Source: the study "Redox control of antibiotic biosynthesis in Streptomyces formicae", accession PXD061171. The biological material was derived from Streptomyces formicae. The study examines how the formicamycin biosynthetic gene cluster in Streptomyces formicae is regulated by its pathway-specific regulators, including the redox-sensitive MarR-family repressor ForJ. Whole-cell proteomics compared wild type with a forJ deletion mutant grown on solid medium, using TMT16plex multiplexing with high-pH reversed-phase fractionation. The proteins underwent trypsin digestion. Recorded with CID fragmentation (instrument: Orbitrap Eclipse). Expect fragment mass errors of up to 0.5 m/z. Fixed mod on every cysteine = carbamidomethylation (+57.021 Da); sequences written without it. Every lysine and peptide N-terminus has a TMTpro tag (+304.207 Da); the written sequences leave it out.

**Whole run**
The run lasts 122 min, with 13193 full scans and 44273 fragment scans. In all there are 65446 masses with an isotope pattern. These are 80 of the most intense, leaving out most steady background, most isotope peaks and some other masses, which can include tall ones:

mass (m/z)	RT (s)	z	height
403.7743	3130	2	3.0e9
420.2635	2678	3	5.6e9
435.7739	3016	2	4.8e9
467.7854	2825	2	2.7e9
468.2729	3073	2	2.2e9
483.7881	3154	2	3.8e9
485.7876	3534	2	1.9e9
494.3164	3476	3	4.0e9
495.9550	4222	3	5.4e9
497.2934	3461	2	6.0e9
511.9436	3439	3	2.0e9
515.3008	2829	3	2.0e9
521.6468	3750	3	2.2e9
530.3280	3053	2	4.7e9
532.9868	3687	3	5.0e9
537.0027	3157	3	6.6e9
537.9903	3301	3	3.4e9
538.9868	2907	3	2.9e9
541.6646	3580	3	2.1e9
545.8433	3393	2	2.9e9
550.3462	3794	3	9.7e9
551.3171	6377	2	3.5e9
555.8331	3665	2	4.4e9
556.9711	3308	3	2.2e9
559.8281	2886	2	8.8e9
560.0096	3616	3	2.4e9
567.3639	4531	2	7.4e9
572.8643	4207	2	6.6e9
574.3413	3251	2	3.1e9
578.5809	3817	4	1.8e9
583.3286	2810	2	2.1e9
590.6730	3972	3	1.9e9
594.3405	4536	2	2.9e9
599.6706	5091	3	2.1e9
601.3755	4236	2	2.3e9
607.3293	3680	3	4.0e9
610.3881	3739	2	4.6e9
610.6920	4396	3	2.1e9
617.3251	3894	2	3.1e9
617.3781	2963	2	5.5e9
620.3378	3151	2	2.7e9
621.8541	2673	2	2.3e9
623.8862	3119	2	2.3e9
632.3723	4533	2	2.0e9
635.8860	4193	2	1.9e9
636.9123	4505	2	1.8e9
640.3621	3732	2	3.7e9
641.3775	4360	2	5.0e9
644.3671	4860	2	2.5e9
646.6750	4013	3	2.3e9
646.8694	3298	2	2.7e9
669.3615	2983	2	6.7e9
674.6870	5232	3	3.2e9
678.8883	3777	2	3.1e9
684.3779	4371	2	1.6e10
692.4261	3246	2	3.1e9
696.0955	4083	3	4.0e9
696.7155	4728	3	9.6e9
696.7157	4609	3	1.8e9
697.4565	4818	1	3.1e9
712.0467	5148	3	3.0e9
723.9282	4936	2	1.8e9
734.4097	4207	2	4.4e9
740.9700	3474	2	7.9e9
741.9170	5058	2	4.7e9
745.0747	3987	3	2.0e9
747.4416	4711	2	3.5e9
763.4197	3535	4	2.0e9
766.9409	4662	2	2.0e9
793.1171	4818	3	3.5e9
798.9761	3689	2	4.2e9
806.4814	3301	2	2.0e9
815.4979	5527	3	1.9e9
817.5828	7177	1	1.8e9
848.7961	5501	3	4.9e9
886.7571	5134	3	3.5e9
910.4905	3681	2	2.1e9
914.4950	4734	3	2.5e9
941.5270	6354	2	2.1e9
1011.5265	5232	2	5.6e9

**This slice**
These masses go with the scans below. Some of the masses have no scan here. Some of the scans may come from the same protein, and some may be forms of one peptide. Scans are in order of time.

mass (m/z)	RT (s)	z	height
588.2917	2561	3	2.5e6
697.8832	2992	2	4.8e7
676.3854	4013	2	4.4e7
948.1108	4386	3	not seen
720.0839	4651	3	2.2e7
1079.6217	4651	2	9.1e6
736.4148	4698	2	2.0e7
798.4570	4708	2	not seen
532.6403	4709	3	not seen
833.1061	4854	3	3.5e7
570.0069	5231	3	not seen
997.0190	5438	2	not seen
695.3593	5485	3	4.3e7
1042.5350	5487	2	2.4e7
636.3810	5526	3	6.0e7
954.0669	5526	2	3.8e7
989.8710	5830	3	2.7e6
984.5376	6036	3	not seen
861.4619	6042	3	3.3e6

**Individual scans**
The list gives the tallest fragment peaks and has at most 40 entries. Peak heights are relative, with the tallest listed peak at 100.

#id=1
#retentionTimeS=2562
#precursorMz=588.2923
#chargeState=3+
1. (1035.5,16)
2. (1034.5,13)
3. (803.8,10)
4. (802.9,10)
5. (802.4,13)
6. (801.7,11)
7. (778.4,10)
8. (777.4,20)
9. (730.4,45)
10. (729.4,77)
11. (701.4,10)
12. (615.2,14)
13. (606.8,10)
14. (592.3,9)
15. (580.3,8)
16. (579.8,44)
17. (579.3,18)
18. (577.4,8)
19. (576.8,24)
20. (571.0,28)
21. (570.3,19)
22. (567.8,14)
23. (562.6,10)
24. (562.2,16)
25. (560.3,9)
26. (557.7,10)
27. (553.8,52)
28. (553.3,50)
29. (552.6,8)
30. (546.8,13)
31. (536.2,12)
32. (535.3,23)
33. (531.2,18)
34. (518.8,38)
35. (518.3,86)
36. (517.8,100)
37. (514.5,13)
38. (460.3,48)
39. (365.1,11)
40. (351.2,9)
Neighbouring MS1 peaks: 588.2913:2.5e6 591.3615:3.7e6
Putative IDs:
- TEGHPCFVANNGR: 99%
Source protein: Desferrioxamine E biosynthesis protein DesD, Siderophore synthetase superfamily, group C, Siderophore synthetase component, ligase (KY5_2924, A0A291Q8I5)
Annotation: 365.1 = b4 2+; 460.3 = y4; 517.8 = y9 2+; 531.2 = y5; 535.3 = b2; 592.3 = b3; 701.4 = a4; 729.4 = b4; 730.4 = b4 isotope; 777.4 = y7; 778.4 = y7 isotope; 1034.5 = y9

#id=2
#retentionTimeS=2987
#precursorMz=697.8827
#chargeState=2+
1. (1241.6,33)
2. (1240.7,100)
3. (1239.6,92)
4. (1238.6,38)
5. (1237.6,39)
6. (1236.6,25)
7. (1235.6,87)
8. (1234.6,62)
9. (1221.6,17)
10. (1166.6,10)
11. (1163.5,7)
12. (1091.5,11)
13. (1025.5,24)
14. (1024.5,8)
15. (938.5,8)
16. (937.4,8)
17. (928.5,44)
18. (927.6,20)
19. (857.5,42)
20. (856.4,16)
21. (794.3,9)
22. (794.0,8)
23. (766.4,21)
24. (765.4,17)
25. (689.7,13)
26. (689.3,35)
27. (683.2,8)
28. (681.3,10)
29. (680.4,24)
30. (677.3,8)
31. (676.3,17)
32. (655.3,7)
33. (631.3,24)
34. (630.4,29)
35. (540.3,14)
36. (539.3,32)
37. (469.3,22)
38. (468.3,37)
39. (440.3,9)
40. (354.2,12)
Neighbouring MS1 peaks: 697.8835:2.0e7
Putative IDs:
- YAPETASPVR: 99%
Source protein: Desferrioxamine E biosynthesis protein DesD, Siderophore synthetase superfamily, group C, Siderophore synthetase component, ligase (KY5_2924, A0A291Q8I5)
Annotation: 354.2 = y3-NH3; 440.3 = a1 or y4-H2O; 468.3 = b1; 539.3 = b2; 540.3 = b2 isotope; 630.4 = y6; 689.3 = parent-H2O 2+; 765.4 = b4; 856.4 = y8; 927.6 = y9; 937.4 = b6; 1024.5 = b7

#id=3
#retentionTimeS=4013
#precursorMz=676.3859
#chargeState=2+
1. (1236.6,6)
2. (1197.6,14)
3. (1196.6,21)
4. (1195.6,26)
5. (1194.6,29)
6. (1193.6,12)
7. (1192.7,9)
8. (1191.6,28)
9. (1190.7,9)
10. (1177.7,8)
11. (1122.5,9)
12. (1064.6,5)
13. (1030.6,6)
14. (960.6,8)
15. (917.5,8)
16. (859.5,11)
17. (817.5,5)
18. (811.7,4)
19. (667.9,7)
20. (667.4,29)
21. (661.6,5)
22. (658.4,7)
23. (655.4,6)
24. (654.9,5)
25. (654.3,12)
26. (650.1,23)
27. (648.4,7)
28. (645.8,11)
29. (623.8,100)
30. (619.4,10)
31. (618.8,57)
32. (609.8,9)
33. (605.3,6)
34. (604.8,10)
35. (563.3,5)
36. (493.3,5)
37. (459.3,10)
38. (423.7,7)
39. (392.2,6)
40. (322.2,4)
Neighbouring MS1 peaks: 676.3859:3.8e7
Putative IDs:
- STPNAAAFLR: 90%
Source protein: Glycerol operon regulatory protein (KY5_5129, A0A291QF53)
Annotation: 392.2 = b1; 493.3 = b2; 648.4 = y6; 667.4 = parent-H2O 2+; 859.5 = y8; 917.5 = b7; 960.6 = y9; 1064.6 = b8; 1177.7 = b9

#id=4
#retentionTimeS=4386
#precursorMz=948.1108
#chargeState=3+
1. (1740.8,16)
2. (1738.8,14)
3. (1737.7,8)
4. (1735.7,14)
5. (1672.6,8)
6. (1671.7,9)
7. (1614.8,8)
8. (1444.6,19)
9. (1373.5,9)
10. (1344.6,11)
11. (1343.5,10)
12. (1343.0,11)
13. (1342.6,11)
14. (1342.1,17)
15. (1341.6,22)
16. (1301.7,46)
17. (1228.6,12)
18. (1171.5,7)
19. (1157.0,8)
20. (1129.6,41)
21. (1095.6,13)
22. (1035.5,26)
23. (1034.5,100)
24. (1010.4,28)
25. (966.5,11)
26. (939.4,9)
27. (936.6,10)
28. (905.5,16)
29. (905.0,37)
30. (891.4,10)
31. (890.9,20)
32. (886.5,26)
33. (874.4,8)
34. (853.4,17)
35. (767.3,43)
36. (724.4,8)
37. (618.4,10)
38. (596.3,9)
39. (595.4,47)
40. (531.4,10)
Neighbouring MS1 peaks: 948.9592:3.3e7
Relative to scan 1, this peptide measures about 1079.46 Da heavier. Shared peaks include that scan's y5 and y9. Moved by the same mass, divided by the ion's charge: scan 1's b2 to 1614.8 (b12 here), b3 to 1671.7 (b13 here), b4 2+ to 905.0 (b14 2+ here).
Putative IDs:
- SGFQEIETGMTEGHPCFVANNGR: 90%
Source protein: Desferrioxamine E biosynthesis protein DesD, Siderophore synthetase superfamily, group C, Siderophore synthetase component, ligase (KY5_2924, A0A291Q8I5)
Annotation: 531.4 = y5; 724.4 = b4; 853.4 = b5; 874.4 = y16 2+; 905.0 = b14 2+; 939.4 = y17 2+; 966.5 = b6; 1034.5 = y9; 1035.5 = y9 isotope; 1095.6 = b7; 1157.0 = b18 2+; 1171.5 = y10; 1228.6 = y11; 1614.8 = b12; 1671.7 = b13; 1672.6 = b13 isotope

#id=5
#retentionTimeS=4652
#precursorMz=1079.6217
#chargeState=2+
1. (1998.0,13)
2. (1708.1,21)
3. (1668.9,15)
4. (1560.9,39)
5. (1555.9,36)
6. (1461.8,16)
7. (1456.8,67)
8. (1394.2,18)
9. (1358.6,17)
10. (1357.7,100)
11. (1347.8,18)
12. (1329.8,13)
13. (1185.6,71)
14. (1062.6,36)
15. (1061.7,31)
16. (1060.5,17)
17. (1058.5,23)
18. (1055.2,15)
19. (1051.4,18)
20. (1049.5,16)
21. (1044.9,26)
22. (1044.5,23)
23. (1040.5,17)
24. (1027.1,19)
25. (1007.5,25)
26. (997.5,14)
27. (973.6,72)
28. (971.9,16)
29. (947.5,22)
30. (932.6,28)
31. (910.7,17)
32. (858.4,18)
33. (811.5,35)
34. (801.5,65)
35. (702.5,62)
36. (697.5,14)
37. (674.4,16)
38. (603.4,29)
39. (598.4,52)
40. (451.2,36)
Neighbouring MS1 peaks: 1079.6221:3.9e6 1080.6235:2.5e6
Putative IDs:
- GQIVVGDSTSVNVFK: 99%
Source protein: Kynureninase (kynU, A0A291QCQ2)
Annotation: 451.2 = y1; 598.4 = y2; 603.4 = b3; 674.4 = a4; 697.5 = y3; 702.5 = b4; 801.5 = b5; 811.5 = y4; 858.4 = b6; 910.7 = y5; 973.6 = b7; 997.5 = y6; 1060.5 = b8; 1185.6 = y8; 1329.8 = b11-H2O; 1347.8 = b11; 1357.7 = y10; 1358.6 = y10 isotope; 1456.8 = y11; 1461.8 = b12; 1555.9 = y12; 1560.9 = b13; 1668.9 = y13; 1708.1 = b14

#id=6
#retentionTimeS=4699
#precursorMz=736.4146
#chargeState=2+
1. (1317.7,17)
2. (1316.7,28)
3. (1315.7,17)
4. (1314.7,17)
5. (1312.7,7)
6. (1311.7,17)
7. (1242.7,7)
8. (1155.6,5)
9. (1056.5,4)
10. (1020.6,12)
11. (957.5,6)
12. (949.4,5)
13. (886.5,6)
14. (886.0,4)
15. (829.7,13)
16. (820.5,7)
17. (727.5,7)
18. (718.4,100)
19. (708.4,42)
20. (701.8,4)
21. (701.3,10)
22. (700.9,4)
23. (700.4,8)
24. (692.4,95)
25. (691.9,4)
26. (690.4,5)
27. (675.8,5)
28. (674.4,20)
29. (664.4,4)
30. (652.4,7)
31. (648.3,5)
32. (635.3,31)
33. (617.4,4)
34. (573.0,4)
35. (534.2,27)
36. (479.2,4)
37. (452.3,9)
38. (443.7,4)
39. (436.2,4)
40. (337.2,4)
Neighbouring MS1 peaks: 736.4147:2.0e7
Putative IDs:
- FAEYAAVVAAR: 90%
Source protein: Beta-glucosidase (KY5_2646, A0A291Q8B5)
Annotation: 452.3 = b1; 652.4 = b3; 727.5 = parent-H2O 2+; 820.5 = y8; 886.5 = b5; 949.4 = y9; 957.5 = b6; 1020.6 = y10; 1056.5 = b7; 1155.6 = b8

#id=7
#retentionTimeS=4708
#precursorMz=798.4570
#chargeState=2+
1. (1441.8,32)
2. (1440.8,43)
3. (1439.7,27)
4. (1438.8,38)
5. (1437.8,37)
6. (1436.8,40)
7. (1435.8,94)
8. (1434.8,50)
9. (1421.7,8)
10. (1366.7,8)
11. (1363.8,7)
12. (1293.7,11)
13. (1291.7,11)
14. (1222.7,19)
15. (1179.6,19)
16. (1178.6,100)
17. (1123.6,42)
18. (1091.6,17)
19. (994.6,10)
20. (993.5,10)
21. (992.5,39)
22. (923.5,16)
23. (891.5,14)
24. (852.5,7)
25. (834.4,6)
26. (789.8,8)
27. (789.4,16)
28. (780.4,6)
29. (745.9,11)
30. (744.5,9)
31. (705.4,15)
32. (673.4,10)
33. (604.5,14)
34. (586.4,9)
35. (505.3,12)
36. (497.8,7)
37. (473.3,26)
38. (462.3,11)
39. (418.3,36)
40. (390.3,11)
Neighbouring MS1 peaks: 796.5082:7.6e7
Putative IDs:
- LSVTFAAEVAQR: 99%
Source protein: Desferrioxamine E biosynthesis protein DesD, Siderophore synthetase superfamily, group C, Siderophore synthetase component, ligase (KY5_2924, A0A291Q8I5)
Annotation: 390.3 = a1; 418.3 = b1; 473.3 = y4; 505.3 = b2; 586.4 = b3-H2O; 604.5 = b3; 673.4 = y6; 705.4 = b4; 744.5 = y7; 789.4 = parent-H2O 2+; 834.4 = b5-H2O; 852.5 = b5; 891.5 = y8; 923.5 = b6; 992.5 = y9; 993.5 = y9 isotope; 994.6 = b7; 1091.6 = y10; 1123.6 = b8; 1178.6 = y11; 1179.6 = y11 isotope; 1222.7 = b9; 1293.7 = b10; 1421.7 = b11

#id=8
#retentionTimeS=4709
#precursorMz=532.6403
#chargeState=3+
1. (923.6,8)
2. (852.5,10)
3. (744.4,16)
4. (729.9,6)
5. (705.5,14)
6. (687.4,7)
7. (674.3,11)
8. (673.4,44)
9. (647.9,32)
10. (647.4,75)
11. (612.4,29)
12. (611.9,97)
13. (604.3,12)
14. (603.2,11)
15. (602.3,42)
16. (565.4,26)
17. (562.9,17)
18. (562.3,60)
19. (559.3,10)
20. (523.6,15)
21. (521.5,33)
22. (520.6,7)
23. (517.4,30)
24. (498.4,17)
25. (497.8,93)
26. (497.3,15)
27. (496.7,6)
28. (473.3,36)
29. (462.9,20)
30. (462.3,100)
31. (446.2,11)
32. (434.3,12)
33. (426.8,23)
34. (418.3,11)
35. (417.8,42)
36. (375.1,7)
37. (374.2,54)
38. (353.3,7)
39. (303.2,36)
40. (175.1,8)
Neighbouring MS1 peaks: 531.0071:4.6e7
The same neutral mass as scan 7, at another charge and at about the same time. Shared peaks include scan 7's b1, b3, b4, b5, b6, y4, y6 and y7.
Putative IDs:
- LSVTFAAEVAQR: 99%
Source protein: Desferrioxamine E biosynthesis protein DesD, Siderophore synthetase superfamily, group C, Siderophore synthetase component, ligase (KY5_2924, A0A291Q8I5)
Annotation: 175.1 = y1; 303.2 = y2; 353.3 = b4 2+; 374.2 = y3; 375.1 = y3 isotope; 418.3 = b1; 426.8 = b5 2+; 446.2 = y8 2+; 462.3 = b6 2+; 473.3 = y4; 497.3 = y9 2+; 497.8 = b7 2+; 562.3 = b8 2+; 602.3 = y5; 603.2 = y5 isotope; 604.3 = b3; 611.9 = b9 2+; 647.4 = b10 2+; 673.4 = y6; 674.3 = y6 isotope; 687.4 = b4-H2O; 705.5 = b4; 744.4 = y7; 852.5 = b5; 923.6 = b6

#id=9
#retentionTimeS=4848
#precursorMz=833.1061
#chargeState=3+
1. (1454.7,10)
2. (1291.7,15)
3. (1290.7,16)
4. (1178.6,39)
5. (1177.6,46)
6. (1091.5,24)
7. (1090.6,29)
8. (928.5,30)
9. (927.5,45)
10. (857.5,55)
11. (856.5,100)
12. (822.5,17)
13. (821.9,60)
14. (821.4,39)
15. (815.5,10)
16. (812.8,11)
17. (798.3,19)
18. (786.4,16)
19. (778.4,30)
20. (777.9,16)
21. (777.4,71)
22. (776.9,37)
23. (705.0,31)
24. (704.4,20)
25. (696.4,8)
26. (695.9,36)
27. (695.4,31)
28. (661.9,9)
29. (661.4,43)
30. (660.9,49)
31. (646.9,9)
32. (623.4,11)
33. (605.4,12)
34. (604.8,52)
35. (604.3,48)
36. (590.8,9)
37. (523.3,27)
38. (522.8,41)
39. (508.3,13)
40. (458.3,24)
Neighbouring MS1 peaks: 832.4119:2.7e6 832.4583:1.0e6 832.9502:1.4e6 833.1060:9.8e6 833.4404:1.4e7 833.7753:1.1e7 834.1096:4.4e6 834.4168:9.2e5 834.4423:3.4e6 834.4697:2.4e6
Putative IDs:
- LGFGVHEYLSYAPETASPVR: 90%
Source protein: Desferrioxamine E biosynthesis protein DesD, Siderophore synthetase superfamily, group C, Siderophore synthetase component, ligase (KY5_2924, A0A291Q8I5)
Annotation: 458.3 = y4; 522.8 = b7 2+; 604.8 = b8 2+; 660.9 = b9 2+; 695.4 = b10-H2O 2+; 704.4 = b10 2+; 776.9 = b11-H2O 2+; 821.9 = b12 2+; 856.5 = y8; 857.5 = y8 isotope; 927.5 = y9; 928.5 = y9 isotope; 1090.6 = y10; 1091.5 = y10 isotope; 1177.6 = y11; 1178.6 = y11 isotope; 1290.7 = y12; 1291.7 = y12 isotope

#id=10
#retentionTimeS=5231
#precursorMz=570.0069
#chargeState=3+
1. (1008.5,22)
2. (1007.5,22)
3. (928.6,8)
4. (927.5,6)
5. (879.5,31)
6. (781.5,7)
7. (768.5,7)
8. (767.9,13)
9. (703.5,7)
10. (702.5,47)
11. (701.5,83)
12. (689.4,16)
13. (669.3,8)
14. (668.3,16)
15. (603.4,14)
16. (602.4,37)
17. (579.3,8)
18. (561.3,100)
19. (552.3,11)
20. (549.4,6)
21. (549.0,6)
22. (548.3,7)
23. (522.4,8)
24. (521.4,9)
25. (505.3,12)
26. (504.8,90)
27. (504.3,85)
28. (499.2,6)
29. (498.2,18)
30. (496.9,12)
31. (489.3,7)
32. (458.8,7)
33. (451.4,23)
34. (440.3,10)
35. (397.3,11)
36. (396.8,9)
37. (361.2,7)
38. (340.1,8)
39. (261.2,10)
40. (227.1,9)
Putative IDs:
- LALVPEIVAHADR: 99%
Source protein: Aldehyde dehydrogenase (KY5_6966c, A0A291QKI1)
Annotation: 261.2 = y7 3+; 361.2 = y3; 489.3 = b2; 498.2 = y4; 499.2 = y4 isotope; 504.8 = y9 2+; 552.3 = y5-NH3; 561.3 = b8-H2O 2+; 602.4 = b3; 603.4 = b3 isotope; 668.3 = y6; 669.3 = y6 isotope; 701.5 = b4; 702.5 = b4 isotope; 767.9 = b12 2+; 781.5 = y7; 927.5 = b6; 1007.5 = y9

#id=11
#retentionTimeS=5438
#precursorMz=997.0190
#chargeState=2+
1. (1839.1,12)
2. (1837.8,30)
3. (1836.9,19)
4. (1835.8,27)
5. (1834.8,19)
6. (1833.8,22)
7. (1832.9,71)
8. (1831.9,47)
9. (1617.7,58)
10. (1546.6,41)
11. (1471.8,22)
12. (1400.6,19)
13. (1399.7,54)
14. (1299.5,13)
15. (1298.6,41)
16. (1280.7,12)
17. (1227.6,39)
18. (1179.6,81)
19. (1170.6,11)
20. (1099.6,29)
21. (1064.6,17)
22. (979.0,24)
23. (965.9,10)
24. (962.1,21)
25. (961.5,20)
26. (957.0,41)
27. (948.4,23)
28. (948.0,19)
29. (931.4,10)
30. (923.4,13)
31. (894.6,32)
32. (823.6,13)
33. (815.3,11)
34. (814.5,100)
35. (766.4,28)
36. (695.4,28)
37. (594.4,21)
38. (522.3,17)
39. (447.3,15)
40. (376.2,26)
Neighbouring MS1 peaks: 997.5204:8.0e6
Putative IDs:
- AAFTAGAGIDYESFLR: 99%
Source protein: Desferrioxamine E biosynthesis protein DesD, Siderophore synthetase superfamily, group C, Siderophore synthetase component, ligase (KY5_2924, A0A291Q8I5)
Annotation: 376.2 = b1; 447.3 = b2; 522.3 = y4; 594.4 = b3; 695.4 = b4; 766.4 = b5; 814.5 = y6; 815.3 = y6 isotope; 823.6 = b6; 894.6 = b7; 1064.6 = b9; 1099.6 = y9; 1170.6 = y10; 1179.6 = b10; 1227.6 = y11; 1280.7 = y12-H2O; 1298.6 = y12; 1299.5 = y12 isotope; 1399.7 = y13; 1400.6 = y13 isotope; 1471.8 = b12; 1546.6 = y14; 1617.7 = y15

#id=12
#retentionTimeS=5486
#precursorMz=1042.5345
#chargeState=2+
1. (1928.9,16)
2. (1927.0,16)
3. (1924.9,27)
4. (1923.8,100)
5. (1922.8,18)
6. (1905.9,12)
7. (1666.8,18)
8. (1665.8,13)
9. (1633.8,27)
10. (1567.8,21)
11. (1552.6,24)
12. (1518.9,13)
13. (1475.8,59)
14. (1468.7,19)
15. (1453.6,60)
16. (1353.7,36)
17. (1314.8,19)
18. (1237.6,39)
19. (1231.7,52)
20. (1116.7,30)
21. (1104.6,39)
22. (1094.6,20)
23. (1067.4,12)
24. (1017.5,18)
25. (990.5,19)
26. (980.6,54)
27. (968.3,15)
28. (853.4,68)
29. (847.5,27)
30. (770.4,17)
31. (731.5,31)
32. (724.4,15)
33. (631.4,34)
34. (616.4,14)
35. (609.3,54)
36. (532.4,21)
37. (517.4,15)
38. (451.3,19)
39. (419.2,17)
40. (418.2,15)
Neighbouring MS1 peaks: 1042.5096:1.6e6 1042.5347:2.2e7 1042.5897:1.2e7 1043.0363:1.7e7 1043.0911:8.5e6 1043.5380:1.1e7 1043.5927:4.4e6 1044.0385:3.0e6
Putative IDs:
- NLVSEGLVDEDTFWR: 99%
Source protein: Desferrioxamine E biosynthesis protein DesD, Siderophore synthetase superfamily, group C, Siderophore synthetase component, ligase (KY5_2924, A0A291Q8I5)
Annotation: 419.2 = b1; 532.4 = b2; 609.3 = y4; 631.4 = b3; 724.4 = y5; 847.5 = b5; 853.4 = y6; 968.3 = y7; 1017.5 = b7; 1067.4 = y8; 1116.7 = b8; 1231.7 = b9; 1237.6 = y10; 1453.6 = y12; 1475.8 = b11; 1552.6 = y13; 1665.8 = y14

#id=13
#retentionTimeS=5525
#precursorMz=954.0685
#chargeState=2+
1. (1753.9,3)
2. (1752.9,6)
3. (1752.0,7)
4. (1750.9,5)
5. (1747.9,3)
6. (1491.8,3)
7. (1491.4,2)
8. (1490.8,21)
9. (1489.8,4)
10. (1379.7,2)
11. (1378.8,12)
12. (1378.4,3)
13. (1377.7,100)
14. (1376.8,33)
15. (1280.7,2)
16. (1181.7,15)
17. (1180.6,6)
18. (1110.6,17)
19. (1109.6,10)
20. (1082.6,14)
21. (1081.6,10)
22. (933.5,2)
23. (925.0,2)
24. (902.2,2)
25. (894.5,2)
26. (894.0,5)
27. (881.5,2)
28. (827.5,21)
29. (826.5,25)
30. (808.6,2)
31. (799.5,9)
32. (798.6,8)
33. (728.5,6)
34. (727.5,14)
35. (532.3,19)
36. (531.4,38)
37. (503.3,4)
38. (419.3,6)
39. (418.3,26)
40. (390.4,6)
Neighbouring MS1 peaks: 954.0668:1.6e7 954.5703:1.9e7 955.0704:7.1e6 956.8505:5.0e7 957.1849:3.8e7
Putative IDs:
- LIPVAPADVPGVLGER: 90%
Source protein: Kynureninase (kynU, A0A291QCQ2)
Annotation: 390.4 = a1; 418.3 = b1; 419.3 = b1 isotope; 503.3 = a2; 531.4 = b2; 727.5 = y7 or b4; 798.6 = b5; 808.6 = y8-H2O; 826.5 = y8; 1081.6 = b8; 1109.6 = y11; 1376.8 = y14; 1489.8 = y15

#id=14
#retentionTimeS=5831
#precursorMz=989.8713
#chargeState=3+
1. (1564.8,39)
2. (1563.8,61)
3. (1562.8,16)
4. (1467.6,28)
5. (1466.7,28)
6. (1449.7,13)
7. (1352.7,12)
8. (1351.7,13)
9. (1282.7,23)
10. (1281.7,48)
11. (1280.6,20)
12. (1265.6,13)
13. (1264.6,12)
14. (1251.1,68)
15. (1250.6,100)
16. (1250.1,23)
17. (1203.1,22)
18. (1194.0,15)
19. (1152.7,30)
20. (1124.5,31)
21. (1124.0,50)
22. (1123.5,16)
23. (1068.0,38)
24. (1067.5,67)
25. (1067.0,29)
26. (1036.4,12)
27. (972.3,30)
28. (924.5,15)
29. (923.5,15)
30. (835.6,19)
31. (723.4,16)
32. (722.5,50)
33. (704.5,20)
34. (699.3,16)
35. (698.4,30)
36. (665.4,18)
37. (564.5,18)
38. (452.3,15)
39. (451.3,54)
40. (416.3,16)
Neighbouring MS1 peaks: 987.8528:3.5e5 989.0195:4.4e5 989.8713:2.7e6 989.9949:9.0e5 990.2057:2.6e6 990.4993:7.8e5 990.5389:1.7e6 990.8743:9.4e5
Putative IDs:
- NNEQM[Oxidation]VDLSDPSGALQLIGTLK: 90%
Source protein: Desferrioxamine E biosynthesis protein DesD, Siderophore synthetase superfamily, group C, Siderophore synthetase component, ligase (KY5_2924, A0A291Q8I5)
Annotation: 451.3 = y1; 452.3 = y1 isotope; 564.5 = y2; 665.4 = y3; 704.5 = y4-H2O; 722.5 = y4; 723.4 = y4 isotope; 835.6 = y5; 1036.4 = b6; 1067.5 = b17 2+; 1124.0 = b18 2+; 1203.1 = b20 2+; 1250.1 = b21-H2O 2+; 1264.6 = b8; 1351.7 = b9; 1352.7 = b9 isotope; 1449.7 = b10-NH3; 1466.7 = b10; 1467.6 = b10 isotope; 1563.8 = b11; 1564.8 = b11 isotope

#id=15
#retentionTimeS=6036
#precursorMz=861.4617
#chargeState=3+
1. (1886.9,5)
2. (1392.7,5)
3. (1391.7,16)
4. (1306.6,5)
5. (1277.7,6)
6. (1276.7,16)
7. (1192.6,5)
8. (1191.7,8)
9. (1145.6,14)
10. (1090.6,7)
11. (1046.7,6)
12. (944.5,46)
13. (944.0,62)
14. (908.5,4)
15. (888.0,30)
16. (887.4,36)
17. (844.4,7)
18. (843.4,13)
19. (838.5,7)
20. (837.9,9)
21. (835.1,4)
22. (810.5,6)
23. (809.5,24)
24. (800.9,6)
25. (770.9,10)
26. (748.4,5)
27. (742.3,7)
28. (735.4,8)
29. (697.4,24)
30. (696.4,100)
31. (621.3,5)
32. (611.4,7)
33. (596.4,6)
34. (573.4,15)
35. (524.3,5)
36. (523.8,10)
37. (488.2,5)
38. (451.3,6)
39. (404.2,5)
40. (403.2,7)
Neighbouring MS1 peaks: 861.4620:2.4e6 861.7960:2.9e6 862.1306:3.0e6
Putative IDs:
- DIAEEIAVMDPDAVLPPVVER: 90%
Source protein: Desferrioxamine E biosynthesis protein DesD, Siderophore synthetase superfamily, group C, Siderophore synthetase component, ligase (KY5_2924, A0A291Q8I5)
Annotation: 403.2 = y3; 488.2 = b6 2+; 523.8 = b7 2+; 573.4 = b8 2+; 596.4 = y11 2+; 696.4 = y6; 697.4 = y6 isotope; 809.5 = y7; 810.5 = y7 isotope; 837.9 = b13 2+; 887.4 = b14 2+; 908.5 = y8; 944.0 = b15 2+; 1046.7 = b7; 1090.6 = b18 2+; 1145.6 = b8; 1191.7 = y11; 1192.6 = y11 isotope; 1276.7 = b9; 1277.7 = b9 isotope; 1306.6 = y12; 1391.7 = b10; 1392.7 = b10 isotope; 1886.9 = b15

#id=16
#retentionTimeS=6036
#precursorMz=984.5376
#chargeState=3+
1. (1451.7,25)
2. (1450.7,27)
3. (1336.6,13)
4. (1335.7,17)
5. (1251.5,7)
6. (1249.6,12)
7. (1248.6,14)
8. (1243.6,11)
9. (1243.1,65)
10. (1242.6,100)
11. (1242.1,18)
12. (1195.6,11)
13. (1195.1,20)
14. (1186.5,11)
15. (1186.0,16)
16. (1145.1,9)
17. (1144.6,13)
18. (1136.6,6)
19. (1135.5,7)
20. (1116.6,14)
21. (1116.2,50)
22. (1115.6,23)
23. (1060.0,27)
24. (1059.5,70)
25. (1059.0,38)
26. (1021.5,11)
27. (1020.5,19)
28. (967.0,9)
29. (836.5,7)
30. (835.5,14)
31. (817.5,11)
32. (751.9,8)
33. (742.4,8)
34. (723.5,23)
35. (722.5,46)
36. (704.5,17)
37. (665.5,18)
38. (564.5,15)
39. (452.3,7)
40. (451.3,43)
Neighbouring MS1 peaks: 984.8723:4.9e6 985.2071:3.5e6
Compared with scan 14, this peptide measures about 16.00 Da lighter. Recurring here: scan 14's y1, y2, y3, y4 and y5. Shifted by that mass, divided by the ion's charge: scan 14's b6 to 1020.5, b8 to 1248.6, b9 to 1335.7, b10 to 1450.7, b17 2+ to 1059.5.
Putative IDs:
- NNEQMVDLSDPSGALQLIGTLK: 90%
Source protein: Desferrioxamine E biosynthesis protein DesD, Siderophore synthetase superfamily, group C, Siderophore synthetase component, ligase (KY5_2924, A0A291Q8I5)
Annotation: 451.3 = y1; 452.3 = y1 isotope; 564.5 = y2; 665.5 = y3; 704.5 = y4-H2O; 722.5 = y4; 723.5 = y4 isotope; 742.4 = y12-H2O 2+; 751.9 = y12 2+; 835.5 = y5; 836.5 = y5 isotope; 967.0 = y16 2+; 1020.5 = b6; 1021.5 = b6 isotope; 1059.5 = b17 2+; 1115.6 = b18 2+; 1135.5 = b7; 1144.6 = b19 2+; 1195.1 = b20 2+; 1242.6 = b21-H2O 2+; 1248.6 = b8; 1249.6 = b8 isotope; 1251.5 = b21 2+; 1335.7 = b9; 1336.6 = b9 isotope; 1450.7 = b10; 1451.7 = b10 isotope

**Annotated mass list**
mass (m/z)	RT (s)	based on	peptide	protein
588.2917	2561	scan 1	TEGHPCFVANNGR	Desferrioxamine E biosynthesis protein DesD, Siderophore synthetase superfamily, group C, Siderophore synthetase component, ligase (A0A291Q8I5)
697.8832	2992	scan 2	YAPETASPVR	Desferrioxamine E biosynthesis protein DesD, Siderophore synthetase superfamily, group C, Siderophore synthetase component, ligase (A0A291Q8I5)
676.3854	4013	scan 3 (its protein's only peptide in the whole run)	STPNAAAFLR	Glycerol operon regulatory protein (A0A291QF53) (rests on one peptide)
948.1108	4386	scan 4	SGFQEIETGMTEGHPCFVANNGR	Desferrioxamine E biosynthesis protein DesD, Siderophore synthetase superfamily, group C, Siderophore synthetase component, ligase (A0A291Q8I5)
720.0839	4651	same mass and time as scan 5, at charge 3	GQIVVGDSTSVNVFK	kynU
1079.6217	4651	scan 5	GQIVVGDSTSVNVFK	kynU
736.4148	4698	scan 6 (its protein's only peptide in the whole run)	FAEYAAVVAAR	Beta-glucosidase (A0A291Q8B5) (rests on one peptide)
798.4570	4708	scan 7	LSVTFAAEVAQR	Desferrioxamine E biosynthesis protein DesD, Siderophore synthetase superfamily, group C, Siderophore synthetase component, ligase (A0A291Q8I5)
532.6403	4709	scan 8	LSVTFAAEVAQR	Desferrioxamine E biosynthesis protein DesD, Siderophore synthetase superfamily, group C, Siderophore synthetase component, ligase (A0A291Q8I5)
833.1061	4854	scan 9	LGFGVHEYLSYAPETASPVR	Desferrioxamine E biosynthesis protein DesD, Siderophore synthetase superfamily, group C, Siderophore synthetase component, ligase (A0A291Q8I5)
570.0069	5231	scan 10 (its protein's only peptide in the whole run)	LALVPEIVAHADR	Aldehyde dehydrogenase (A0A291QKI1) (rests on one peptide)
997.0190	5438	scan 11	AAFTAGAGIDYESFLR	Desferrioxamine E biosynthesis protein DesD, Siderophore synthetase superfamily, group C, Siderophore synthetase component, ligase (A0A291Q8I5)
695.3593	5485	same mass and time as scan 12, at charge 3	NLVSEGLVDEDTFWR	Desferrioxamine E biosynthesis protein DesD, Siderophore synthetase superfamily, group C, Siderophore synthetase component, ligase (A0A291Q8I5)
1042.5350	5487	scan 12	NLVSEGLVDEDTFWR	Desferrioxamine E biosynthesis protein DesD, Siderophore synthetase superfamily, group C, Siderophore synthetase component, ligase (A0A291Q8I5)
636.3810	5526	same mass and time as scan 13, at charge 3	LIPVAPADVPGVLGER	kynU
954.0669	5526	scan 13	LIPVAPADVPGVLGER	kynU
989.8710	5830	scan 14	NNEQM[Oxidation]VDLSDPSGALQLIGTLK	Desferrioxamine E biosynthesis protein DesD, Siderophore synthetase superfamily, group C, Siderophore synthetase component, ligase (A0A291Q8I5)
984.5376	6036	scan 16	NNEQMVDLSDPSGALQLIGTLK	Desferrioxamine E biosynthesis protein DesD, Siderophore synthetase superfamily, group C, Siderophore synthetase component, ligase (A0A291Q8I5)
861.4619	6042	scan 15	DIAEEIAVMDPDAVLPPVVER	Desferrioxamine E biosynthesis protein DesD, Siderophore synthetase superfamily, group C, Siderophore synthetase component, ligase (A0A291Q8I5)

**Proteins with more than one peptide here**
- Scans 1, 2, 4, 7, 8, 9, 11, 12, 14, 15 and 16: 9 peptides of Desferrioxamine E biosynthesis protein DesD, Siderophore synthetase superfamily, group C, Siderophore synthetase component, ligase (KY5_2924, A0A291Q8I5). These scans cover residues 138-180, 191-206, 245-256, 458-478, 507-521 and 563-584 of its 588 residues.
- Scans 5 and 13: 2 peptides of Kynureninase (kynU, A0A291QCQ2). These scans cover residues 93-107 and 164-179 of its 414 residues.